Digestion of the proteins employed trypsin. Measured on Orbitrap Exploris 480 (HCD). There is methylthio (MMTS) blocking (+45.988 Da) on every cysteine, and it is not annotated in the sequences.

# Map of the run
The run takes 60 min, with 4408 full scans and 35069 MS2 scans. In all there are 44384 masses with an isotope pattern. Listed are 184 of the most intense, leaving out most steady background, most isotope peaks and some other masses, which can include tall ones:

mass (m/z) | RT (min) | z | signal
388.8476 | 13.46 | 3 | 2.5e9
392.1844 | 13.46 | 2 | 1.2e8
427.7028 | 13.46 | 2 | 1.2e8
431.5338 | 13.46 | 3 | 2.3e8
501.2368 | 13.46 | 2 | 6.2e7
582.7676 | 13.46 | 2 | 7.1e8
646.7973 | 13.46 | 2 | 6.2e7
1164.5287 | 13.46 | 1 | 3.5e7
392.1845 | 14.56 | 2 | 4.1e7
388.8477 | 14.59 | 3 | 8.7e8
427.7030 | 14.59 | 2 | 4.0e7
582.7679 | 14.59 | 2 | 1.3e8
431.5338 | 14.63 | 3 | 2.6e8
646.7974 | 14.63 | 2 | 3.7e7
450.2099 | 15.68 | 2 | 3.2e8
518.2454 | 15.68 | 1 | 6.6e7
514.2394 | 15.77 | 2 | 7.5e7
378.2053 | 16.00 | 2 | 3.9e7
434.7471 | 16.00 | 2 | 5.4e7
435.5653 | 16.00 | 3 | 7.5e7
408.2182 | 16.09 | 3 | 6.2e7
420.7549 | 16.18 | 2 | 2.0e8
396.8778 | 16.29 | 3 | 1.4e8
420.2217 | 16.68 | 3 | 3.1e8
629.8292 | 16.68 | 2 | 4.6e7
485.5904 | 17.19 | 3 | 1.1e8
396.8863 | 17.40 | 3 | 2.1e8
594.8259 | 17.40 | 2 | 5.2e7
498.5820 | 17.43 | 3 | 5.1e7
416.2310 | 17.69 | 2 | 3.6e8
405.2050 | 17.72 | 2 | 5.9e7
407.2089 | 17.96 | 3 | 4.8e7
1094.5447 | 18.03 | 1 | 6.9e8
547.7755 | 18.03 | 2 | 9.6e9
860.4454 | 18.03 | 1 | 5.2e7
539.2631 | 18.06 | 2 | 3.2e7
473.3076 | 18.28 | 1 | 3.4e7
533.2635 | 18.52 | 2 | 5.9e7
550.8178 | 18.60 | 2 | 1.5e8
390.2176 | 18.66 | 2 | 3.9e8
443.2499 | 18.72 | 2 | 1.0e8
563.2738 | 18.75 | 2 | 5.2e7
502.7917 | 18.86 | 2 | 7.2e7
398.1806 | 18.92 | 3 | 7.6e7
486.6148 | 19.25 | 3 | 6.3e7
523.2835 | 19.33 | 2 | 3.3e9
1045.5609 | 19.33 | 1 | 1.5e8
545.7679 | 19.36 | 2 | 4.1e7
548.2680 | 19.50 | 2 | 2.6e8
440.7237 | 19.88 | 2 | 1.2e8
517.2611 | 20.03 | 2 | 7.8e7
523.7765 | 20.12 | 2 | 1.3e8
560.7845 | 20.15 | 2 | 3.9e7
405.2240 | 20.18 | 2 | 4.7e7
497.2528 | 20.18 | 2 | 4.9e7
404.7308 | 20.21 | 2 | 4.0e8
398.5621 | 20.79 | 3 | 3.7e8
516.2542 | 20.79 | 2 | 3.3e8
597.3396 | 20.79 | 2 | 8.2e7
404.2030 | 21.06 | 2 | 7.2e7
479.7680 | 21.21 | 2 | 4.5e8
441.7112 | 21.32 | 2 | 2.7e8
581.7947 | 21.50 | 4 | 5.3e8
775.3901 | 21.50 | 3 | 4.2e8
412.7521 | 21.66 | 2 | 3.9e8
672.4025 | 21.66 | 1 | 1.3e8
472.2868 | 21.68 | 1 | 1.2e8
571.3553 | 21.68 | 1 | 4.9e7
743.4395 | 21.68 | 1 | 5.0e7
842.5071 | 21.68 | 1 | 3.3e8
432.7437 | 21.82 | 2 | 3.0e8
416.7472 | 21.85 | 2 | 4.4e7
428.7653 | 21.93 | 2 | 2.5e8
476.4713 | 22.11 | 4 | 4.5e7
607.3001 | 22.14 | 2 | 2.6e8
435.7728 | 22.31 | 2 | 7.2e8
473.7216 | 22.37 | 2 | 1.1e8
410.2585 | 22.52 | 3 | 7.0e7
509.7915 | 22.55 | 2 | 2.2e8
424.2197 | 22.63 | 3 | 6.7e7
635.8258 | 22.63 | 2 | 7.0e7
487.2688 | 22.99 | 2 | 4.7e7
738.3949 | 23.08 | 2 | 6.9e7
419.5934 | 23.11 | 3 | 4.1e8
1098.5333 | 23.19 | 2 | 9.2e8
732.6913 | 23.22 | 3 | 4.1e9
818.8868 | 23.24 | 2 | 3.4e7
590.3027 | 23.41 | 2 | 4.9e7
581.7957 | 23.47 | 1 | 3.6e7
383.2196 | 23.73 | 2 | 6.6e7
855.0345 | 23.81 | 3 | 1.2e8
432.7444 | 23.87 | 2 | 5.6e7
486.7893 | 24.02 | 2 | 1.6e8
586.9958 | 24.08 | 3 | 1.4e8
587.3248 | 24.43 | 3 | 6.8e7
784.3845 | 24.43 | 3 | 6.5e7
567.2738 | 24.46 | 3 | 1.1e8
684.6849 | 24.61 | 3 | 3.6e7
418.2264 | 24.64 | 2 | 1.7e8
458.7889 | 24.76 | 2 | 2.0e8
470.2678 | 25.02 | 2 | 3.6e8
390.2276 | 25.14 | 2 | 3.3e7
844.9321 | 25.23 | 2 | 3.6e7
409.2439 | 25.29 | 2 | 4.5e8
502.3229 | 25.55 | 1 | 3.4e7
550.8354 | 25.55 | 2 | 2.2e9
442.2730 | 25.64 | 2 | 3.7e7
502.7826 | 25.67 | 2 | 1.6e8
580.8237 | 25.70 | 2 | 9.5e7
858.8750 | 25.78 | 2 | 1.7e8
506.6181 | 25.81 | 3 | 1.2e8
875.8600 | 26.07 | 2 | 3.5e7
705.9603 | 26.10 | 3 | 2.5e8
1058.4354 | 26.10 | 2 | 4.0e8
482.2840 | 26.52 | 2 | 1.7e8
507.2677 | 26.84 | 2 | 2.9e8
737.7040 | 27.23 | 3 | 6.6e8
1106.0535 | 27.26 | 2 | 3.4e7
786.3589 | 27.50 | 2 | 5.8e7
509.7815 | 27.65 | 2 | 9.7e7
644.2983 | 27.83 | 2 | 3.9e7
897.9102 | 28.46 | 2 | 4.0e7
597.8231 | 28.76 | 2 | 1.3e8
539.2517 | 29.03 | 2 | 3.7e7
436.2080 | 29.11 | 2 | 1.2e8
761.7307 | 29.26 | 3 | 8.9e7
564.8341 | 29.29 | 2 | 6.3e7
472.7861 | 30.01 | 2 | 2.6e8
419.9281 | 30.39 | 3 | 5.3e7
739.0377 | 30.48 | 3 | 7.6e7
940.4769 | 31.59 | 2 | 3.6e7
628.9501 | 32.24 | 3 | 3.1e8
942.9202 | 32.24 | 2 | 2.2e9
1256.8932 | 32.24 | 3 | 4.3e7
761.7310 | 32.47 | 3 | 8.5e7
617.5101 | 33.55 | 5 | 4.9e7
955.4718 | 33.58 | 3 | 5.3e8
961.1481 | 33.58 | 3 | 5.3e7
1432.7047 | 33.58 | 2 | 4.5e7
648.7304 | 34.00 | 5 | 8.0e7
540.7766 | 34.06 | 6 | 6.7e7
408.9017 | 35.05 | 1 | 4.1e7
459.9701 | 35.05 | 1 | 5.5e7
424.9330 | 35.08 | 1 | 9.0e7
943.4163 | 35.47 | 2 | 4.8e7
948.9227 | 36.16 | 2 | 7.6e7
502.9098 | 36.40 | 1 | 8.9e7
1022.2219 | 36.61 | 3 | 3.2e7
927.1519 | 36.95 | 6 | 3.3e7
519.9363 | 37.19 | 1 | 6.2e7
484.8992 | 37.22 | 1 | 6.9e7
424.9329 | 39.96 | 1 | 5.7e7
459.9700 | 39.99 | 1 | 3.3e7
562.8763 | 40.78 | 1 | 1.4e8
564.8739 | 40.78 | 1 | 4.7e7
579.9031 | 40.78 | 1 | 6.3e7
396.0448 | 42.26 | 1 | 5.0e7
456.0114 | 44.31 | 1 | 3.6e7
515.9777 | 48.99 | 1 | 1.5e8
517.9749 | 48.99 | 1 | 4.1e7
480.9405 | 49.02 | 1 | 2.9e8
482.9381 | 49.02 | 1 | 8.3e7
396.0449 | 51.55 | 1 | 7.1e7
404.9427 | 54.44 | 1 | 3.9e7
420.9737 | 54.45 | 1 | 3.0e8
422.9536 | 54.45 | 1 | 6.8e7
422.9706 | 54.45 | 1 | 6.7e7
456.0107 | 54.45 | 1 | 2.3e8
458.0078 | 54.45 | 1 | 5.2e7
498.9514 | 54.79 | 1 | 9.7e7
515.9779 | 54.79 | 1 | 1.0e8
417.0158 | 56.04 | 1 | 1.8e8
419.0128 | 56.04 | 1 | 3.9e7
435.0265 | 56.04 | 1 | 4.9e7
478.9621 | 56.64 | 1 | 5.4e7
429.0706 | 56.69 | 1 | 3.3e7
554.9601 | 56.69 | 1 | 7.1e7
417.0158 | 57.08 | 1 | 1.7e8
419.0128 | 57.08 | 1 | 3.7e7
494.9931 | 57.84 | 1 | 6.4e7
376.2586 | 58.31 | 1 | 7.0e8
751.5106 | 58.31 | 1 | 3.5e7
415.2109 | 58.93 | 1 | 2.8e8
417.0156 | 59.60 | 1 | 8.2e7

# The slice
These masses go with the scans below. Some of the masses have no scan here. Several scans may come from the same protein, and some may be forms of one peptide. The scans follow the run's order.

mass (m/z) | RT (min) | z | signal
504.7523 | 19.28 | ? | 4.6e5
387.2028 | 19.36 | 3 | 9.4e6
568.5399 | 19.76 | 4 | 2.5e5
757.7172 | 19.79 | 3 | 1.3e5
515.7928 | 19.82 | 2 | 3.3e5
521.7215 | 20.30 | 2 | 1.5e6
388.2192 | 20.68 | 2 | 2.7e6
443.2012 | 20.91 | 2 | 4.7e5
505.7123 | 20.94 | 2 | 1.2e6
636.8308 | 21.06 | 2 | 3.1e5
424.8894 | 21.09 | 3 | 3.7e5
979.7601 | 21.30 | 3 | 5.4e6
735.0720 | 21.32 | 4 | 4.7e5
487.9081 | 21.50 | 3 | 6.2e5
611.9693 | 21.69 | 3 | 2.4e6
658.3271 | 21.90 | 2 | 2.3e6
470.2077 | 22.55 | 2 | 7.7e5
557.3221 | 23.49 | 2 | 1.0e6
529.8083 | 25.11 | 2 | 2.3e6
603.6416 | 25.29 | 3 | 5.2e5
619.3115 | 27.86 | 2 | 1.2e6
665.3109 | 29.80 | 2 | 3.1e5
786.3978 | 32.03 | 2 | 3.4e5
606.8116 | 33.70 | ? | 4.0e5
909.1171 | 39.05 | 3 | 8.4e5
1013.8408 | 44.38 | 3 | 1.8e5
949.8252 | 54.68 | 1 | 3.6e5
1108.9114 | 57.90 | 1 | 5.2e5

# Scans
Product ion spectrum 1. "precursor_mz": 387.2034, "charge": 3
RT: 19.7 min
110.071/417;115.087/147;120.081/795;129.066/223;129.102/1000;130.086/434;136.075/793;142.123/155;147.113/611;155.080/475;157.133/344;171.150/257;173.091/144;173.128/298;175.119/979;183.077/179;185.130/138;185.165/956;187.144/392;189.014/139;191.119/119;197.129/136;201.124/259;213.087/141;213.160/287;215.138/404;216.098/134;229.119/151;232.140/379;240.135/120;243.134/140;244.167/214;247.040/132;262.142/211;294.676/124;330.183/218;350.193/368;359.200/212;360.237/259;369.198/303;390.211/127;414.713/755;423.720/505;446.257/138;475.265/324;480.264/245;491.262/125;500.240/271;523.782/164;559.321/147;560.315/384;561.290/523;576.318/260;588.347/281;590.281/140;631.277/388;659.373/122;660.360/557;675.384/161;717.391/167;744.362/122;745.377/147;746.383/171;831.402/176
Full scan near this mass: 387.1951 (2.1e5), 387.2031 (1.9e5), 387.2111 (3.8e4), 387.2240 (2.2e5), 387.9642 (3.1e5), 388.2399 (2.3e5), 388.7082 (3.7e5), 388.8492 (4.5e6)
Likeliest peptide: EALEELDKGR, 0.99
Fragment annotation: 173.091 = a2, 175.119 = y1, 183.077 = b2-H2O, 232.140 = y2, 294.676 = y5²⁺, 350.193 = y6-H2O²⁺, 359.200 = y6²⁺, 360.237 = y3, 414.713 = y7-H2O²⁺, 423.720 = y7²⁺, 475.265 = y4, 480.264 = y8²⁺, 588.347 = y5, 717.391 = y6
Probably co-isolated: LTNSLMMHGR, 3+, precursor 387.20. Ions: 215.138 = b2, 369.198 = y3, 500.240 = y4, 744.362 = y6, 831.402 = y7

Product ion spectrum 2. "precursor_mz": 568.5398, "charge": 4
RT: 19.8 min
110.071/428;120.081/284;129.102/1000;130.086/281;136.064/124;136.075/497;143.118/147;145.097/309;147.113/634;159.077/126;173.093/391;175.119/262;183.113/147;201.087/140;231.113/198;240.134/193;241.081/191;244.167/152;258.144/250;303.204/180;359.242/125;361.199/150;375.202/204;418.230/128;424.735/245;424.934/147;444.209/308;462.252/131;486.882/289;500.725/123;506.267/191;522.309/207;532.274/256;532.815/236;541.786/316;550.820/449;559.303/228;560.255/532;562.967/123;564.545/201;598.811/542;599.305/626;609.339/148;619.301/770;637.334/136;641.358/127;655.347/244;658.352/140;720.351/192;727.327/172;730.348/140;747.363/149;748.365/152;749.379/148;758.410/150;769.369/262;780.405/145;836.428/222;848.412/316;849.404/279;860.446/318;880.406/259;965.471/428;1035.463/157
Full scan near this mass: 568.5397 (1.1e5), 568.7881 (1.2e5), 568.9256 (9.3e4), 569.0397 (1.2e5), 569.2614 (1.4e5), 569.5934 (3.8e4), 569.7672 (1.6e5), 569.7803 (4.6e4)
Likeliest peptide: KEAVPSHVYANLNTQSNDGVK, 0.99
Fragment annotation: 110.071 = imm(H), 129.102 = y1-H2O, 130.086 = y1-NH3, 136.075 = imm(Y), 147.113 = y1, 240.134 = b2-H2O, 258.144 = b2, 303.204 = y3, 375.202 = b7²⁺, 418.230 = y4, 424.735 = b8²⁺, 506.267 = b9²⁺, 532.274 = y5, 541.786 = b10²⁺, 598.811 = b11²⁺, 619.301 = y6, 655.347 = b12²⁺, 747.363 = y7, 848.412 = y8

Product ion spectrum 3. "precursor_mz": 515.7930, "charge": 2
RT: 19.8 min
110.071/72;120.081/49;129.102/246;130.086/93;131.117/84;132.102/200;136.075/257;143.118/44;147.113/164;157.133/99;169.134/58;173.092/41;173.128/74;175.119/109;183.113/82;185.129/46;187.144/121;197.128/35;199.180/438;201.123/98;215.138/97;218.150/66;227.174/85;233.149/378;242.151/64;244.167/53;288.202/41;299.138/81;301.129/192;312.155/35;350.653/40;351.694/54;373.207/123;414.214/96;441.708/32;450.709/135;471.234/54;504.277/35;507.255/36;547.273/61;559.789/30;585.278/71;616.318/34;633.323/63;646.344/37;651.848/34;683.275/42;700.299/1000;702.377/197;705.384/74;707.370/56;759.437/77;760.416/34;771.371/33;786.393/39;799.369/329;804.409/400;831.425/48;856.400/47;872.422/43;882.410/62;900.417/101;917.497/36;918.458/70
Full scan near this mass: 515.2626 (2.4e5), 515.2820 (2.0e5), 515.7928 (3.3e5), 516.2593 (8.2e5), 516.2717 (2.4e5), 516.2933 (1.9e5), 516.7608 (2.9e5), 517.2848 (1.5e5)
Likeliest peptide: LIGTVSSPEK, 0.99
Fragment annotation: 129.102 = y1-H2O, 130.086 = y1-NH3, 147.113 = y1, 199.180 = a2, 227.174 = b2, 373.207 = y3, 547.273 = y5, 646.344 = y6, 786.393 = y8-H2O, 804.409 = y8, 917.497 = y9

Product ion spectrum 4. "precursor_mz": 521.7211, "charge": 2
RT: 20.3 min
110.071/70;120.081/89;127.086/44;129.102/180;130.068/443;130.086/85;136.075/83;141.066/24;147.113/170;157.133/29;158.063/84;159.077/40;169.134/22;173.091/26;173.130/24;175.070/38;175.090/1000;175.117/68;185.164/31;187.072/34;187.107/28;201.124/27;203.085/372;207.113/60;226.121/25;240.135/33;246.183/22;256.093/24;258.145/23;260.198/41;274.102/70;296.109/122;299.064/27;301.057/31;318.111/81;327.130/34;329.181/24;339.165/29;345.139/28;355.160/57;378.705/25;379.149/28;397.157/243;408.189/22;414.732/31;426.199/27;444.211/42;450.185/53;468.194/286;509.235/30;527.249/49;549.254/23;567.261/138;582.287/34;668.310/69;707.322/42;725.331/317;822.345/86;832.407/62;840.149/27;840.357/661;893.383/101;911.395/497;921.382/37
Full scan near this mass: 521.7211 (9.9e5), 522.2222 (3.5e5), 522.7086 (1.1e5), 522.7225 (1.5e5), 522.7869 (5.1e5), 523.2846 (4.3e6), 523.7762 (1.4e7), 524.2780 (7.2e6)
Likeliest peptide: MADGTVATCK, 0.99
Fragment annotation: 129.102 = y1-H2O, 130.086 = y1-NH3, 141.066 = GT-H2O internal, 147.113 = y1, 159.077 = GT internal, 173.091 = AT internal, 173.130 = TV-CO internal, 175.090 = a2, 187.072 = AD internal, 201.124 = TV internal, 203.085 = b2, 240.135 = GTV-H2O internal, 256.093 = DGT-H2O internal, 258.145 = GTV internal, 274.102 = DGT internal, 296.109 = y2, 318.111 = b3, 329.181 = GTVA internal, 345.139 = ADGT internal, 379.149 = y3-H2O, 397.157 = y3, 450.185 = y4-H2O, 468.194 = y4, 549.254 = y5-H2O, 567.261 = y5, 668.310 = y6, 707.322 = y7-H2O, 725.331 = y7, 822.345 = y8-H2O, 840.357 = y8, 893.383 = y9-H2O, 911.395 = y9

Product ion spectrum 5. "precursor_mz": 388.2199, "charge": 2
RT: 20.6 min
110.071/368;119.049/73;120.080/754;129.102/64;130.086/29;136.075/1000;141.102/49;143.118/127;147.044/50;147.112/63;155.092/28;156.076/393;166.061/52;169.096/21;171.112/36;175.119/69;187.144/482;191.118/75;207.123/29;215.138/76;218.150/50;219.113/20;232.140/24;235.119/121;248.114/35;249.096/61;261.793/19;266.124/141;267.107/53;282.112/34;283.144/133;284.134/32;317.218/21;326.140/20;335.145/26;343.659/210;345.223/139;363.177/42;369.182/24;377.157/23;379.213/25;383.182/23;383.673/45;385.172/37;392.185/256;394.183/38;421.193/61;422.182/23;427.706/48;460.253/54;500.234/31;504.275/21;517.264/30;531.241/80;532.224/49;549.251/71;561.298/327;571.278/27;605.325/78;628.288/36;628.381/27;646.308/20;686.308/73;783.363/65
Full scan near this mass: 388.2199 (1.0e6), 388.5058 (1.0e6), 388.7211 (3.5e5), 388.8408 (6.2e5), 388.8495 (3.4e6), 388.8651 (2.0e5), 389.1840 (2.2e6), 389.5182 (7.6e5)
Likeliest peptide: TLTDLGR, 0.75
Fragment annotation: 175.119 = y1, 187.144 = a2, 215.138 = b2, 232.140 = y2, 345.223 = y3, 379.213 = p-H2O²⁺, 460.253 = y4, 561.298 = y5

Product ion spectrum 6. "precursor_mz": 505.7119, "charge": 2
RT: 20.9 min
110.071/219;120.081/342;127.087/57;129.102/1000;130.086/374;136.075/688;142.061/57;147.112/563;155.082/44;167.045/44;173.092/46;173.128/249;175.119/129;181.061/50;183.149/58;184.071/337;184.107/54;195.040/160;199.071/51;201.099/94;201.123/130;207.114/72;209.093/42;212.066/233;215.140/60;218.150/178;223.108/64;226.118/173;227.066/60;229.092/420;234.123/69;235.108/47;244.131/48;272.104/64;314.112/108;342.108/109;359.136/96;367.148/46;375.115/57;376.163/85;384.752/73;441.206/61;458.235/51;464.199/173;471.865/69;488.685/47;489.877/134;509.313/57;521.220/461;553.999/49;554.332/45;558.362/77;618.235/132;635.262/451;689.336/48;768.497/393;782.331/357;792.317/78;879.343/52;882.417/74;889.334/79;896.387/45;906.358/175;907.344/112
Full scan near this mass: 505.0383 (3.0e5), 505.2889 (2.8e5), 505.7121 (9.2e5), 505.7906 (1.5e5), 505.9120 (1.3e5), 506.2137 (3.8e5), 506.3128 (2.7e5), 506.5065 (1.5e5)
Likeliest peptide: NNFNGPCAK, 0.99
Fragment annotation: 120.081 = imm(F), 127.087 = GP-CO internal, 129.102 = y1-H2O, 130.086 = y1-NH3, 147.112 = y1, 155.082 = GP internal, 201.099 = a2, 201.123 = y2-NH3, 212.066 = b2-NH3, 218.150 = y2, 229.092 = b2, 359.136 = b3-NH3, 367.148 = y3, 375.115 = GPCA internal, 376.163 = b3, 464.199 = y4, 521.220 = y5, 618.235 = y6-NH3, 635.262 = y6, 782.331 = y7, 879.343 = y8-NH3

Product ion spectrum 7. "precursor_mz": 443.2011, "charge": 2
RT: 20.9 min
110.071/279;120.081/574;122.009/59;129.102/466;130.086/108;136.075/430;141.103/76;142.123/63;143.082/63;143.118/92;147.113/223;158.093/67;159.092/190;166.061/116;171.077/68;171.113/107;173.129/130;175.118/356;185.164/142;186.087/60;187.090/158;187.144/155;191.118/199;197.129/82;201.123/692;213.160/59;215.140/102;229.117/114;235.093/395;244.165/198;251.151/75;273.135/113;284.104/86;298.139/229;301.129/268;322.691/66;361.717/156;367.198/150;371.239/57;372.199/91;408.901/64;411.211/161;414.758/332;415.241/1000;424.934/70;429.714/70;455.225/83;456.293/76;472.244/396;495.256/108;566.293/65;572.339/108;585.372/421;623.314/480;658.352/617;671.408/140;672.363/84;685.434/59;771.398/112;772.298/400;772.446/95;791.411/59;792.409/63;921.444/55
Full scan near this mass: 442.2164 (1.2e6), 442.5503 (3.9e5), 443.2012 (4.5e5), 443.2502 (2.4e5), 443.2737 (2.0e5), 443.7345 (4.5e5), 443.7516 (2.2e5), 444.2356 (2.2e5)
Likeliest peptide: LCGAGAGYK, 0.99
Fragment annotation: 129.102 = y1-H2O, 130.086 = y1-NH3, 136.075 = imm(Y), 147.113 = y1, 235.093 = a2, 367.198 = y3, 495.256 = y5, 566.293 = y6, 623.314 = y7

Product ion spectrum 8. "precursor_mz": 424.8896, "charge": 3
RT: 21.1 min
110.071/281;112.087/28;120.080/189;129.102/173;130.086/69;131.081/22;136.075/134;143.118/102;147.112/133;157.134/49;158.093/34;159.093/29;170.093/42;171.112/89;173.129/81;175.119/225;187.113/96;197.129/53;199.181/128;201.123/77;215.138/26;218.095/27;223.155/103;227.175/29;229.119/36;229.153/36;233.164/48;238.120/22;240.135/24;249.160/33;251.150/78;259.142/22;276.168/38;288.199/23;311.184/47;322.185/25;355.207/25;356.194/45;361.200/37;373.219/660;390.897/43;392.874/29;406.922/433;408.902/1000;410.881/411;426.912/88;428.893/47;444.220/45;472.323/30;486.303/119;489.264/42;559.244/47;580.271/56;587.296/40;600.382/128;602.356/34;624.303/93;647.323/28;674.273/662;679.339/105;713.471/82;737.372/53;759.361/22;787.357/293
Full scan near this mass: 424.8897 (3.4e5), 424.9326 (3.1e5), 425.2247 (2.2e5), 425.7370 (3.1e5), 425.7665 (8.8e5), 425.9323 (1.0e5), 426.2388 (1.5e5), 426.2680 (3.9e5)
Likeliest peptide: RSAEDDLLPTR, 0.99
Fragment annotation: 112.087 = imm(R-NH3), 158.093 = b3²⁺, 175.119 = y1, 187.113 = y3²⁺, 259.142 = y2-NH3, 276.168 = y2, 355.207 = y3-H2O, 356.194 = y3-NH3, 373.219 = y3, 444.220 = b4, 486.303 = y4, 559.244 = b5, 674.273 = b6, 759.361 = a7, 787.357 = b7

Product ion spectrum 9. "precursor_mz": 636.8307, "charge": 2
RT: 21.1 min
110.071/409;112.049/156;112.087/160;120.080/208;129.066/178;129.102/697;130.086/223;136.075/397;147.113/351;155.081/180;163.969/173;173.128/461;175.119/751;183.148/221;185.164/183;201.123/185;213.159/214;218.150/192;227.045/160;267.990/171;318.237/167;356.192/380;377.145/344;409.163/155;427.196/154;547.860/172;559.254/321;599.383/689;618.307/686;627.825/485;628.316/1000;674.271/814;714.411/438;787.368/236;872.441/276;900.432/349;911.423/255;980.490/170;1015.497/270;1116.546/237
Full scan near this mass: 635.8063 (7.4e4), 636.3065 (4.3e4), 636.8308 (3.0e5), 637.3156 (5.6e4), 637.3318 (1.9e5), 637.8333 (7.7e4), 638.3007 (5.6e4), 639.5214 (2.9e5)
Same neutral mass as scan 8, at another charge and at about the same time. The peaks in common include that scan's b5, b6, b7 and y1.
Likeliest peptide: RSAEDDLLPTR, 0.99
Fragment annotation: 112.087 = imm(R-NH3), 175.119 = y1, 356.192 = y3-NH3, 427.196 = b4-NH3, 559.254 = b5, 599.383 = y5, 627.825 = p-H2O²⁺, 628.316 = p-NH3²⁺, 674.271 = b6, 714.411 = y6, 787.368 = b7, 872.441 = a8, 900.432 = b8, 1116.546 = y10

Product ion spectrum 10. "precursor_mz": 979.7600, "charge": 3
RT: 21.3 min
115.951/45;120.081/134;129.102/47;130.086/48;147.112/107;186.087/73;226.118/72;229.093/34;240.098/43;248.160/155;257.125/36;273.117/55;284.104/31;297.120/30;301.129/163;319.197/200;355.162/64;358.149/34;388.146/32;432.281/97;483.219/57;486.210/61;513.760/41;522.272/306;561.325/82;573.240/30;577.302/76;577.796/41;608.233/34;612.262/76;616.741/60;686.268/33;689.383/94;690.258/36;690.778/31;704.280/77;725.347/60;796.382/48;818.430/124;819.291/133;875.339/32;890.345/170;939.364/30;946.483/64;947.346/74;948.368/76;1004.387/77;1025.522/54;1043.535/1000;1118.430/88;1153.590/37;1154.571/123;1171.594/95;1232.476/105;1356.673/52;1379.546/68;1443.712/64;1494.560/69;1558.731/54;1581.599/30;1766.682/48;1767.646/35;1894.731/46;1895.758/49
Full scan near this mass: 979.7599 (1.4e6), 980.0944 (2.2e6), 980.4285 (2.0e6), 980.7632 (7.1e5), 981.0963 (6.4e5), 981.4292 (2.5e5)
Likeliest peptide: no confident match

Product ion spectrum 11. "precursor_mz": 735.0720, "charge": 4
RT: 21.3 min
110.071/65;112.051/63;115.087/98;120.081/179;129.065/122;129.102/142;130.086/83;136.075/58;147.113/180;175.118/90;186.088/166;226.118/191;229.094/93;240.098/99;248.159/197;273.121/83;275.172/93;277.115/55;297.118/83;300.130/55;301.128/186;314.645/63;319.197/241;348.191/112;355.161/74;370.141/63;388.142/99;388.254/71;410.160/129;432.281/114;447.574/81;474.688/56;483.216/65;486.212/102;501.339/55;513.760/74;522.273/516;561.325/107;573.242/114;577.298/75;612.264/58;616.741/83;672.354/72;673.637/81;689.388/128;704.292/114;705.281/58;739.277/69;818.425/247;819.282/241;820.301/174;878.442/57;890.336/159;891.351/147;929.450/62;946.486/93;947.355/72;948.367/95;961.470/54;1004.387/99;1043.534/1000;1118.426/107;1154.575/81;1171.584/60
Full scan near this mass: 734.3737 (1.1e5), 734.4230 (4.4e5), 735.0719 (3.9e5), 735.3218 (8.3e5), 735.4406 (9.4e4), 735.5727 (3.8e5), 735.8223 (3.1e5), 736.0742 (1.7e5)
Likeliest peptide: none found

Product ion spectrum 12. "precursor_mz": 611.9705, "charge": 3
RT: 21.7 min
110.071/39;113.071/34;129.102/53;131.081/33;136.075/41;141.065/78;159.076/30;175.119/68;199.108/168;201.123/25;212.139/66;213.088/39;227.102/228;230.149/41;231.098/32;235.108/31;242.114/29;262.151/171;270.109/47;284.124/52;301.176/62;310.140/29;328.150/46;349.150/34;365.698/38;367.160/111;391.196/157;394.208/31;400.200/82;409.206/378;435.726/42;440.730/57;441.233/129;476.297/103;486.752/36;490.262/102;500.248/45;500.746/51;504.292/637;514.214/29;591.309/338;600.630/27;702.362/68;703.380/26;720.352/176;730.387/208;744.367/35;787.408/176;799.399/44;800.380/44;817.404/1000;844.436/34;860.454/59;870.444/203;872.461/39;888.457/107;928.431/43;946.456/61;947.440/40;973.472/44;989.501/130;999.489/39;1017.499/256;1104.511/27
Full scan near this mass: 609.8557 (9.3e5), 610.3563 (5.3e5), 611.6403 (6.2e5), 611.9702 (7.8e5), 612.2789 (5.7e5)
Likeliest peptide: unknown

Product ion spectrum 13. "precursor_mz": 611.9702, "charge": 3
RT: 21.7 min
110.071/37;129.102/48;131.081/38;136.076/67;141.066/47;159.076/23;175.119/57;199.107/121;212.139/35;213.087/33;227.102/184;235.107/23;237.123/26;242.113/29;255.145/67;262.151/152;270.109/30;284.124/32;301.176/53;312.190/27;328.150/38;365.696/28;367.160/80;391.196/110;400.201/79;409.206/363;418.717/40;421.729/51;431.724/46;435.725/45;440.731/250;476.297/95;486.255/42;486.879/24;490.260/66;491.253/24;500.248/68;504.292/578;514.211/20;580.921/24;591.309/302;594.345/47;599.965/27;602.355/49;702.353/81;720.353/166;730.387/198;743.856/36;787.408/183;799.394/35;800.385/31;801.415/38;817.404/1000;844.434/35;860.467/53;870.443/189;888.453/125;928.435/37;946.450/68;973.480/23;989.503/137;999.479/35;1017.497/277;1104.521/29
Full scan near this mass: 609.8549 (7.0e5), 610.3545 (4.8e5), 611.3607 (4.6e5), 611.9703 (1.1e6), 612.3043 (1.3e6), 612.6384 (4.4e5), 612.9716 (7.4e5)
Likeliest peptide: unassigned

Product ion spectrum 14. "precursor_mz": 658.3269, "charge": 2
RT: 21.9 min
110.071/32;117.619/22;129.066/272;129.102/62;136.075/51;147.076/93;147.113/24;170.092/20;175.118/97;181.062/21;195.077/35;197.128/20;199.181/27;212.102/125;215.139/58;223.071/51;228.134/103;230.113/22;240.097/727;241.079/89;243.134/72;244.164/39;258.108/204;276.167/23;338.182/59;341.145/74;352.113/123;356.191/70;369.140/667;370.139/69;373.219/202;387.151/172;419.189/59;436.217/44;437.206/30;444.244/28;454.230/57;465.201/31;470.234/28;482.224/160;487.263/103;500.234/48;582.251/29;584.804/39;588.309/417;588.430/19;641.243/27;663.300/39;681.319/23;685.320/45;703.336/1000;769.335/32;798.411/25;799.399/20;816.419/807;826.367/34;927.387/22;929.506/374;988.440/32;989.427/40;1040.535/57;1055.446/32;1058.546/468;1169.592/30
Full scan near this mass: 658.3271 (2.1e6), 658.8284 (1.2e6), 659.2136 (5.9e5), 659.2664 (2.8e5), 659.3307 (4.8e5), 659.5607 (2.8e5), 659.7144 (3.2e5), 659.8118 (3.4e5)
Likeliest peptide: EQELIDTNPTR, 0.99
Fragment annotation: 175.118 = y1, 212.102 = NP internal, 215.139 = EL-CO internal, 230.113 = a2, 240.097 = b2-H2O, 241.079 = b2-NH3, 243.134 = EL internal, 258.108 = b2, 276.167 = y2, 356.191 = y3-NH3, 369.140 = b3-H2O, 373.219 = y3, 387.151 = b3, 470.234 = y4-NH3, 482.224 = b4-H2O, 487.263 = y4, 500.234 = b4, 584.804 = y10-H2O²⁺, 588.309 = y5, 685.320 = y6-H2O, 703.336 = y6, 798.411 = y7-H2O, 799.399 = y7-NH3, 816.419 = y7, 929.506 = y8, 1040.535 = y9-H2O, 1058.546 = y9

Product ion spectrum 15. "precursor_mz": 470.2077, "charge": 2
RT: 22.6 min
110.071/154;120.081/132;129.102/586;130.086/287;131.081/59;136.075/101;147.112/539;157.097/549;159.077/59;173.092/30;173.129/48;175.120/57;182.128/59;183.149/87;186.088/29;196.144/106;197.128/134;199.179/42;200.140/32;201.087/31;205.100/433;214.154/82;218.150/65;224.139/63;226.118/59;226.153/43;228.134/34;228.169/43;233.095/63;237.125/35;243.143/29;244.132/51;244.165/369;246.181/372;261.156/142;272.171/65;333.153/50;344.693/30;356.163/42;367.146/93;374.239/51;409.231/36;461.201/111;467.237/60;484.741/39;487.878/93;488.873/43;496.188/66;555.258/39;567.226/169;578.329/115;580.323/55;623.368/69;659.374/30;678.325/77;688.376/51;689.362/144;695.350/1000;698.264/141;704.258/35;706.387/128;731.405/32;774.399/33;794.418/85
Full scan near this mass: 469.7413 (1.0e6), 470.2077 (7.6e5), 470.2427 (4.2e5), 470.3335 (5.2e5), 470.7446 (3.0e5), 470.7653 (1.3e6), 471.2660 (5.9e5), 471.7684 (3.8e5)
Likeliest peptide: QLMAECAK, 0.99
Fragment annotation: 129.102 = y1-H2O, 130.086 = y1-NH3, 147.112 = y1, 200.140 = y2-H2O, 214.154 = a2, 218.150 = y2, 224.139 = b2-H2O, 356.163 = b3-NH3, 367.146 = y3, 461.201 = p-H2O²⁺, 496.188 = y4, 555.258 = b5-H2O, 567.226 = y5, 698.264 = y6, 704.258 = b6-H2O

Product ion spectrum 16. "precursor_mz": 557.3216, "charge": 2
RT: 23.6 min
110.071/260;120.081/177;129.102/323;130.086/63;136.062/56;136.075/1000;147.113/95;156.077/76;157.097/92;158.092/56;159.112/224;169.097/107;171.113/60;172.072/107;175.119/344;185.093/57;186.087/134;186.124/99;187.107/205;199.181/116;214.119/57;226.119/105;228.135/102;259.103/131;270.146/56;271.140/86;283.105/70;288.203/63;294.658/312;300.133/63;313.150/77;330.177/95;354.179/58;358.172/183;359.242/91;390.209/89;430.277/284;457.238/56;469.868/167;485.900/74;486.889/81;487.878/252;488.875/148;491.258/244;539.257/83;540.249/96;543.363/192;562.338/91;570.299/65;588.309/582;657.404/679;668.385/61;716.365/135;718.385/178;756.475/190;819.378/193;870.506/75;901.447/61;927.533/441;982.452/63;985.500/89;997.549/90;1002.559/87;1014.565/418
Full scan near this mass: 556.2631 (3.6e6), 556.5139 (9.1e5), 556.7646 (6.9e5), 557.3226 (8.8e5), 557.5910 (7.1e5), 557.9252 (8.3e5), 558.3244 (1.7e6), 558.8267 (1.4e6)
Likeliest peptide: VSGNVNIAALR, 0.99
Fragment annotation: 158.092 = y1-NH3, 159.112 = a2, 169.097 = b2-H2O, 175.119 = y1, 187.107 = b2, 226.119 = b3-H2O, 259.103 = SGN internal, 271.140 = GNV internal, 288.203 = y2, 330.177 = a4, 358.172 = b4, 359.242 = y3, 430.277 = y4, 457.238 = b5, 543.363 = y5, 657.404 = y6, 756.475 = y7, 870.506 = y8, 927.533 = y9, 997.549 = y10-NH3, 1014.565 = y10

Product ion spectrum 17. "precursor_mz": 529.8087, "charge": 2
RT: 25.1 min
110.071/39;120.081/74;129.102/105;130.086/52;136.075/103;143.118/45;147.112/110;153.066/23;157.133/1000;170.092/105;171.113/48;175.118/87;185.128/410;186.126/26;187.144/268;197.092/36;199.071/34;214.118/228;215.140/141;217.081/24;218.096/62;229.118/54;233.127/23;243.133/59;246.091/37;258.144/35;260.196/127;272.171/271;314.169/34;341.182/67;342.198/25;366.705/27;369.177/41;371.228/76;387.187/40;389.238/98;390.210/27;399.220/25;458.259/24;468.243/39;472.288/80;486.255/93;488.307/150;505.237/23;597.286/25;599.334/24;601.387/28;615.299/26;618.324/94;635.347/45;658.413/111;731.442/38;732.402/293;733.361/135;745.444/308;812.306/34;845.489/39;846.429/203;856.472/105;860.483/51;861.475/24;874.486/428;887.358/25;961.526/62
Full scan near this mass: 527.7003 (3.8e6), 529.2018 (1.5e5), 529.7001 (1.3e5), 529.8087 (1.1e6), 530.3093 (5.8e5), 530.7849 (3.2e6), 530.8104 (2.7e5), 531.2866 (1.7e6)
Likeliest peptide: ALESGIVELK, 0.99
Fragment annotation: 129.102 = y1-H2O, 130.086 = y1-NH3, 143.118 = GI-CO internal, 147.112 = y1, 157.133 = a2, 171.113 = GI internal, 185.128 = b2, 199.071 = ES-H2O internal, 215.140 = LE-CO internal, 217.081 = ES internal, 229.118 = VE internal, 243.133 = LE internal, 258.144 = SGI internal, 260.196 = y2, 314.169 = b3, 371.228 = y3-H2O, 387.187 = LESG internal, 389.238 = y3, 399.220 = GIVE internal, 488.307 = y4, 601.387 = y5, 658.413 = y6, 745.444 = y7, 856.472 = y8-H2O, 874.486 = y8

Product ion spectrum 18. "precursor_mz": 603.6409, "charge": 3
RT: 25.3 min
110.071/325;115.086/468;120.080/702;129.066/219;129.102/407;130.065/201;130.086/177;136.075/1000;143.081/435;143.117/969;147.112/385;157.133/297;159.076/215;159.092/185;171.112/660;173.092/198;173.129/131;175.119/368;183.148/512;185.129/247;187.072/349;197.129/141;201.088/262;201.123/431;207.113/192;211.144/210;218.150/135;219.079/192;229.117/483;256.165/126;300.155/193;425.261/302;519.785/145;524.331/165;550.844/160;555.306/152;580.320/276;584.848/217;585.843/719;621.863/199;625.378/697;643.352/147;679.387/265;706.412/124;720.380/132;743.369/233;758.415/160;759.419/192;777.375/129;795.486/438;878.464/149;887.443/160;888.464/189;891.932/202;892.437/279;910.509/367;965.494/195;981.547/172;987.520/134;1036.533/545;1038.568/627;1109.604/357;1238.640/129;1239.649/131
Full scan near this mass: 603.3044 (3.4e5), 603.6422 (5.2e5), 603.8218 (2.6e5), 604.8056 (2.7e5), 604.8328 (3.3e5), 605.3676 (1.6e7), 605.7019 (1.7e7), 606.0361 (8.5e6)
Likeliest peptide: AALDAEEAGADGITVHLR, 0.99
Fragment annotation: 110.071 = imm(H), 115.086 = a2, 143.081 = b2, 175.119 = y1, 256.165 = b3, 300.155 = ALD internal, 425.261 = y3, 519.785 = y10²⁺, 524.331 = y4, 555.306 = y11²⁺, 625.378 = y5, 777.375 = y15²⁺, 795.486 = y7, 910.509 = y8, 981.547 = y9, 1038.568 = y10, 1109.604 = y11, 1238.640 = y12, 1239.649 = y12 iso1

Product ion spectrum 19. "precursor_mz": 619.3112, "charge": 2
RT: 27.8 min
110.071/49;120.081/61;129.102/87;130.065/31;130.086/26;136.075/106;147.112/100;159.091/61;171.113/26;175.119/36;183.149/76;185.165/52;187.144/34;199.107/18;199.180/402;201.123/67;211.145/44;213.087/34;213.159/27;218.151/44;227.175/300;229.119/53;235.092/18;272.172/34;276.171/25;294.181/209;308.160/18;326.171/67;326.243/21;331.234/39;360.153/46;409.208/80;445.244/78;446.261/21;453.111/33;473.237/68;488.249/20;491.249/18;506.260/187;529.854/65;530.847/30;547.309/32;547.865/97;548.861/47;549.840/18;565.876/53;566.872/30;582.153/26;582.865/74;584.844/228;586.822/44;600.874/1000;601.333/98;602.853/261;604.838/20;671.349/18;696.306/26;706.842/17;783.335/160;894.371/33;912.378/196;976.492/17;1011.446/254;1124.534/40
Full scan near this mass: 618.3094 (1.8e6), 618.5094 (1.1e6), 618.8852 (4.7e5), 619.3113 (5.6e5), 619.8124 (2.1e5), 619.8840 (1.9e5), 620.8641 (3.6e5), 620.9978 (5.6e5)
Likeliest peptide: ILVESCTDIAK, 0.99
Fragment annotation: 129.102 = y1-H2O, 130.086 = y1-NH3, 147.112 = y1, 199.180 = a2, 201.123 = y2-NH3, 218.151 = y2, 227.175 = b2, 326.243 = b3, 331.234 = y3, 446.261 = y4, 453.111 = SCTD internal, 547.309 = y5, 696.306 = y6, 783.335 = y7, 894.371 = y8-H2O, 912.378 = y8, 1011.446 = y9, 1124.534 = y10

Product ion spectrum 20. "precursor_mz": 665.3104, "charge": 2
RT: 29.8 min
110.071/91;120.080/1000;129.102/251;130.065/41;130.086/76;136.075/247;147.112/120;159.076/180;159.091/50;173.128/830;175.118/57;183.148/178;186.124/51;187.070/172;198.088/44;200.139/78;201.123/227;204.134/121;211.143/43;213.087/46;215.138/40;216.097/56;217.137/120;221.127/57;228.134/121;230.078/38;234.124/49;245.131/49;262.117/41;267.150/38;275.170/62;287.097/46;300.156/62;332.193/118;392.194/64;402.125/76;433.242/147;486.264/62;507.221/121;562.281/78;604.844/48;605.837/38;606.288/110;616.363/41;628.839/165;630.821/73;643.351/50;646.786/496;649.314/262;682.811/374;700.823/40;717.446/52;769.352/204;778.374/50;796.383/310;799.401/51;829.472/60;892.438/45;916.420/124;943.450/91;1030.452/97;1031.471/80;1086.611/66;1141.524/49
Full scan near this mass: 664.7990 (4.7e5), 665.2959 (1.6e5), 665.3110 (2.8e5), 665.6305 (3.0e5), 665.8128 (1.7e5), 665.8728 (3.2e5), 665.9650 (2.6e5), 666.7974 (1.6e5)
Likeliest peptide: DALNFYVDNMK, 0.99
Fragment annotation: 120.080 = imm(F), 129.102 = y1-H2O, 130.086 = y1-NH3, 136.075 = imm(Y), 147.112 = y1, 159.076 = a2, 187.070 = b2, 300.156 = b3, 392.194 = y3, 507.221 = y4, 606.288 = y5, 769.352 = y6, 916.420 = y7, 1030.452 = y8

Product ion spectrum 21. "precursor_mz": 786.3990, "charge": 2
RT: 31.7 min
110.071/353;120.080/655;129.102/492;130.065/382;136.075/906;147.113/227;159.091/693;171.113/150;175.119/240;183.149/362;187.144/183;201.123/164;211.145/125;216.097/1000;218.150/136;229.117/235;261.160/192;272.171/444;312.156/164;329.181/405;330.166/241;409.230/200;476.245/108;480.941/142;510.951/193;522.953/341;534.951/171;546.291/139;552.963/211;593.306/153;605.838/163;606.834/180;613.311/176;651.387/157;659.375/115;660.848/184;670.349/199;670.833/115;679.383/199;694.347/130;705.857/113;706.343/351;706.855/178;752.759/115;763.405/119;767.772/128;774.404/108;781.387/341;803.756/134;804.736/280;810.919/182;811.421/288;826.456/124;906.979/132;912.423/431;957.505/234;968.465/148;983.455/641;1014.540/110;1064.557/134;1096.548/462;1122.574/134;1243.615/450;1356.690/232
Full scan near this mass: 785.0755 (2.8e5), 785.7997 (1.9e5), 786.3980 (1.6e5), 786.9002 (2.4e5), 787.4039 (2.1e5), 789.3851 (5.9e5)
Likeliest peptide: SQIFLAMSTAAEFR, 0.99
Fragment annotation: 120.080 = imm(F), 175.119 = y1, 216.097 = b2, 312.156 = b3-NH3, 329.181 = b3, 476.245 = b4, 593.306 = y5, 613.311 = y11-H2O²⁺, 670.349 = y12-NH3²⁺, 694.347 = y6, 781.387 = y7, 912.423 = y8, 983.455 = y9, 1096.548 = y10, 1243.615 = y11, 1356.690 = y12

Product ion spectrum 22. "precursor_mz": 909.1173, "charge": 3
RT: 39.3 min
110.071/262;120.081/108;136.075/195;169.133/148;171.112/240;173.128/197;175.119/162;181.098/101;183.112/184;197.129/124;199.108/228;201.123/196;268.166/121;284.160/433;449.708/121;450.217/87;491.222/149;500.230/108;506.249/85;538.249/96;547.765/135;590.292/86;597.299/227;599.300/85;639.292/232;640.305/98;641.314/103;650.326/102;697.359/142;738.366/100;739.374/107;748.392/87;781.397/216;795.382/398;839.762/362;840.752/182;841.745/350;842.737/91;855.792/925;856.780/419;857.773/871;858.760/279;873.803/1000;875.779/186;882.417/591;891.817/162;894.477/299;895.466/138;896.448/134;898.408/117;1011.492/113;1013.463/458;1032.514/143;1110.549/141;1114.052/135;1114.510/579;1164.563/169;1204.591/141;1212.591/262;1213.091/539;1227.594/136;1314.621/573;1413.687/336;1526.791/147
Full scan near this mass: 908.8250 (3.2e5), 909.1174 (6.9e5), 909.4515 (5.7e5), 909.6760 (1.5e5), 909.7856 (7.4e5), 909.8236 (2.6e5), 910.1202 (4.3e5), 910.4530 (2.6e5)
Likeliest peptide: LSTPTYGDLNHLVSLTMSGVTTCLR, 0.99
Fragment annotation: 110.071 = imm(H), 136.075 = imm(Y), 173.128 = a2, 175.119 = y1, 183.112 = b2-H2O, 201.123 = b2, 284.160 = b3-H2O, 538.249 = y4, 639.292 = y5, 697.359 = b13-H2O²⁺, 738.366 = y6, 795.382 = y7, 882.417 = y8, 1013.463 = y9, 1114.510 = y10, 1212.591 = y22²⁺, 1213.091 = y22²⁺ iso1, 1227.594 = y11, 1314.621 = y12, 1413.687 = y13, 1526.791 = y14

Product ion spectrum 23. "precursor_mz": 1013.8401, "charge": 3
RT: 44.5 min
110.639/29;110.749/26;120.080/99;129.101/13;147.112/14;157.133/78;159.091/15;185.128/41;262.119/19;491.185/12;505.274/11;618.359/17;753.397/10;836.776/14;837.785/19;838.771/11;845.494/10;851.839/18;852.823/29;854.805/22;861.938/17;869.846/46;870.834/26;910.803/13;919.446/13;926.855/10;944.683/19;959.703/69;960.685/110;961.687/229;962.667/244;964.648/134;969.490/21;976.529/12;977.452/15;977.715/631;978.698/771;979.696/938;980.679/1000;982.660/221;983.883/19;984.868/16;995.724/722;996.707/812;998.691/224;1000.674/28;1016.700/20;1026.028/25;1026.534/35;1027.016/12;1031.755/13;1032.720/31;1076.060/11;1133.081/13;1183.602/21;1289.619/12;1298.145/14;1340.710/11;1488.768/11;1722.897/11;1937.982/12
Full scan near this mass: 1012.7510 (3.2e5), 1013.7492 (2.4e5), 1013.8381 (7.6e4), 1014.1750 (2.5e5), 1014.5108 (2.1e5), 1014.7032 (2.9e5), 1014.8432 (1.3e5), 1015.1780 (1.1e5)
Likeliest peptide: AIFNNDTNVLTDSFFNHIMNILNMIK, 0.90
Fragment annotation: 120.080 = imm(F), 129.101 = y1-H2O, 147.112 = y1, 157.133 = a2, 185.128 = b2, 505.274 = y4, 618.359 = y5, 845.494 = y7, 969.490 = y16²⁺, 976.529 = y8, 1026.028 = y17²⁺, 1026.534 = y17²⁺ iso1, 1340.710 = y11, 1937.982 = y16

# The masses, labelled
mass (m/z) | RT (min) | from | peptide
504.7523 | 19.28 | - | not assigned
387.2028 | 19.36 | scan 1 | EALEELDKGR
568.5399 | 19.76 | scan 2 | KEAVPSHVYANLNTQSNDGVK
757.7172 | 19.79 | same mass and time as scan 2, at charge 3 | KEAVPSHVYANLNTQSNDGVK
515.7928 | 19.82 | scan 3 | LIGTVSSPEK
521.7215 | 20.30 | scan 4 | MADGTVATCK
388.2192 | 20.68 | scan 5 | TLTDLGR (uncertain)
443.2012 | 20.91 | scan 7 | LCGAGAGYK
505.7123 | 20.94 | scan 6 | NNFNGPCAK
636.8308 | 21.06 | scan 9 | RSAEDDLLPTR
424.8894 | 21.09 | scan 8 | RSAEDDLLPTR
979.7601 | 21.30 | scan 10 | not assigned
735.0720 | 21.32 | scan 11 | not assigned
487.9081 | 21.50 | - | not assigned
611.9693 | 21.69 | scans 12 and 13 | not assigned
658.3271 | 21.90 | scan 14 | EQELIDTNPTR
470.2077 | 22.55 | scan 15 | QLMAECAK
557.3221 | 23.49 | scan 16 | VSGNVNIAALR
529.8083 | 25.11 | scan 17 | ALESGIVELK
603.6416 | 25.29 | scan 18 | AALDAEEAGADGITVHLR
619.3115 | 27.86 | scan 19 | ILVESCTDIAK
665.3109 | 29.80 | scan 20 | DALNFYVDNMK
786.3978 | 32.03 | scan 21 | SQIFLAMSTAAEFR
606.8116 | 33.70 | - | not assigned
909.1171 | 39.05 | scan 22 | LSTPTYGDLNHLVSLTMSGVTTCLR
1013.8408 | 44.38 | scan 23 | AIFNNDTNVLTDSFFNHIMNILNMIK
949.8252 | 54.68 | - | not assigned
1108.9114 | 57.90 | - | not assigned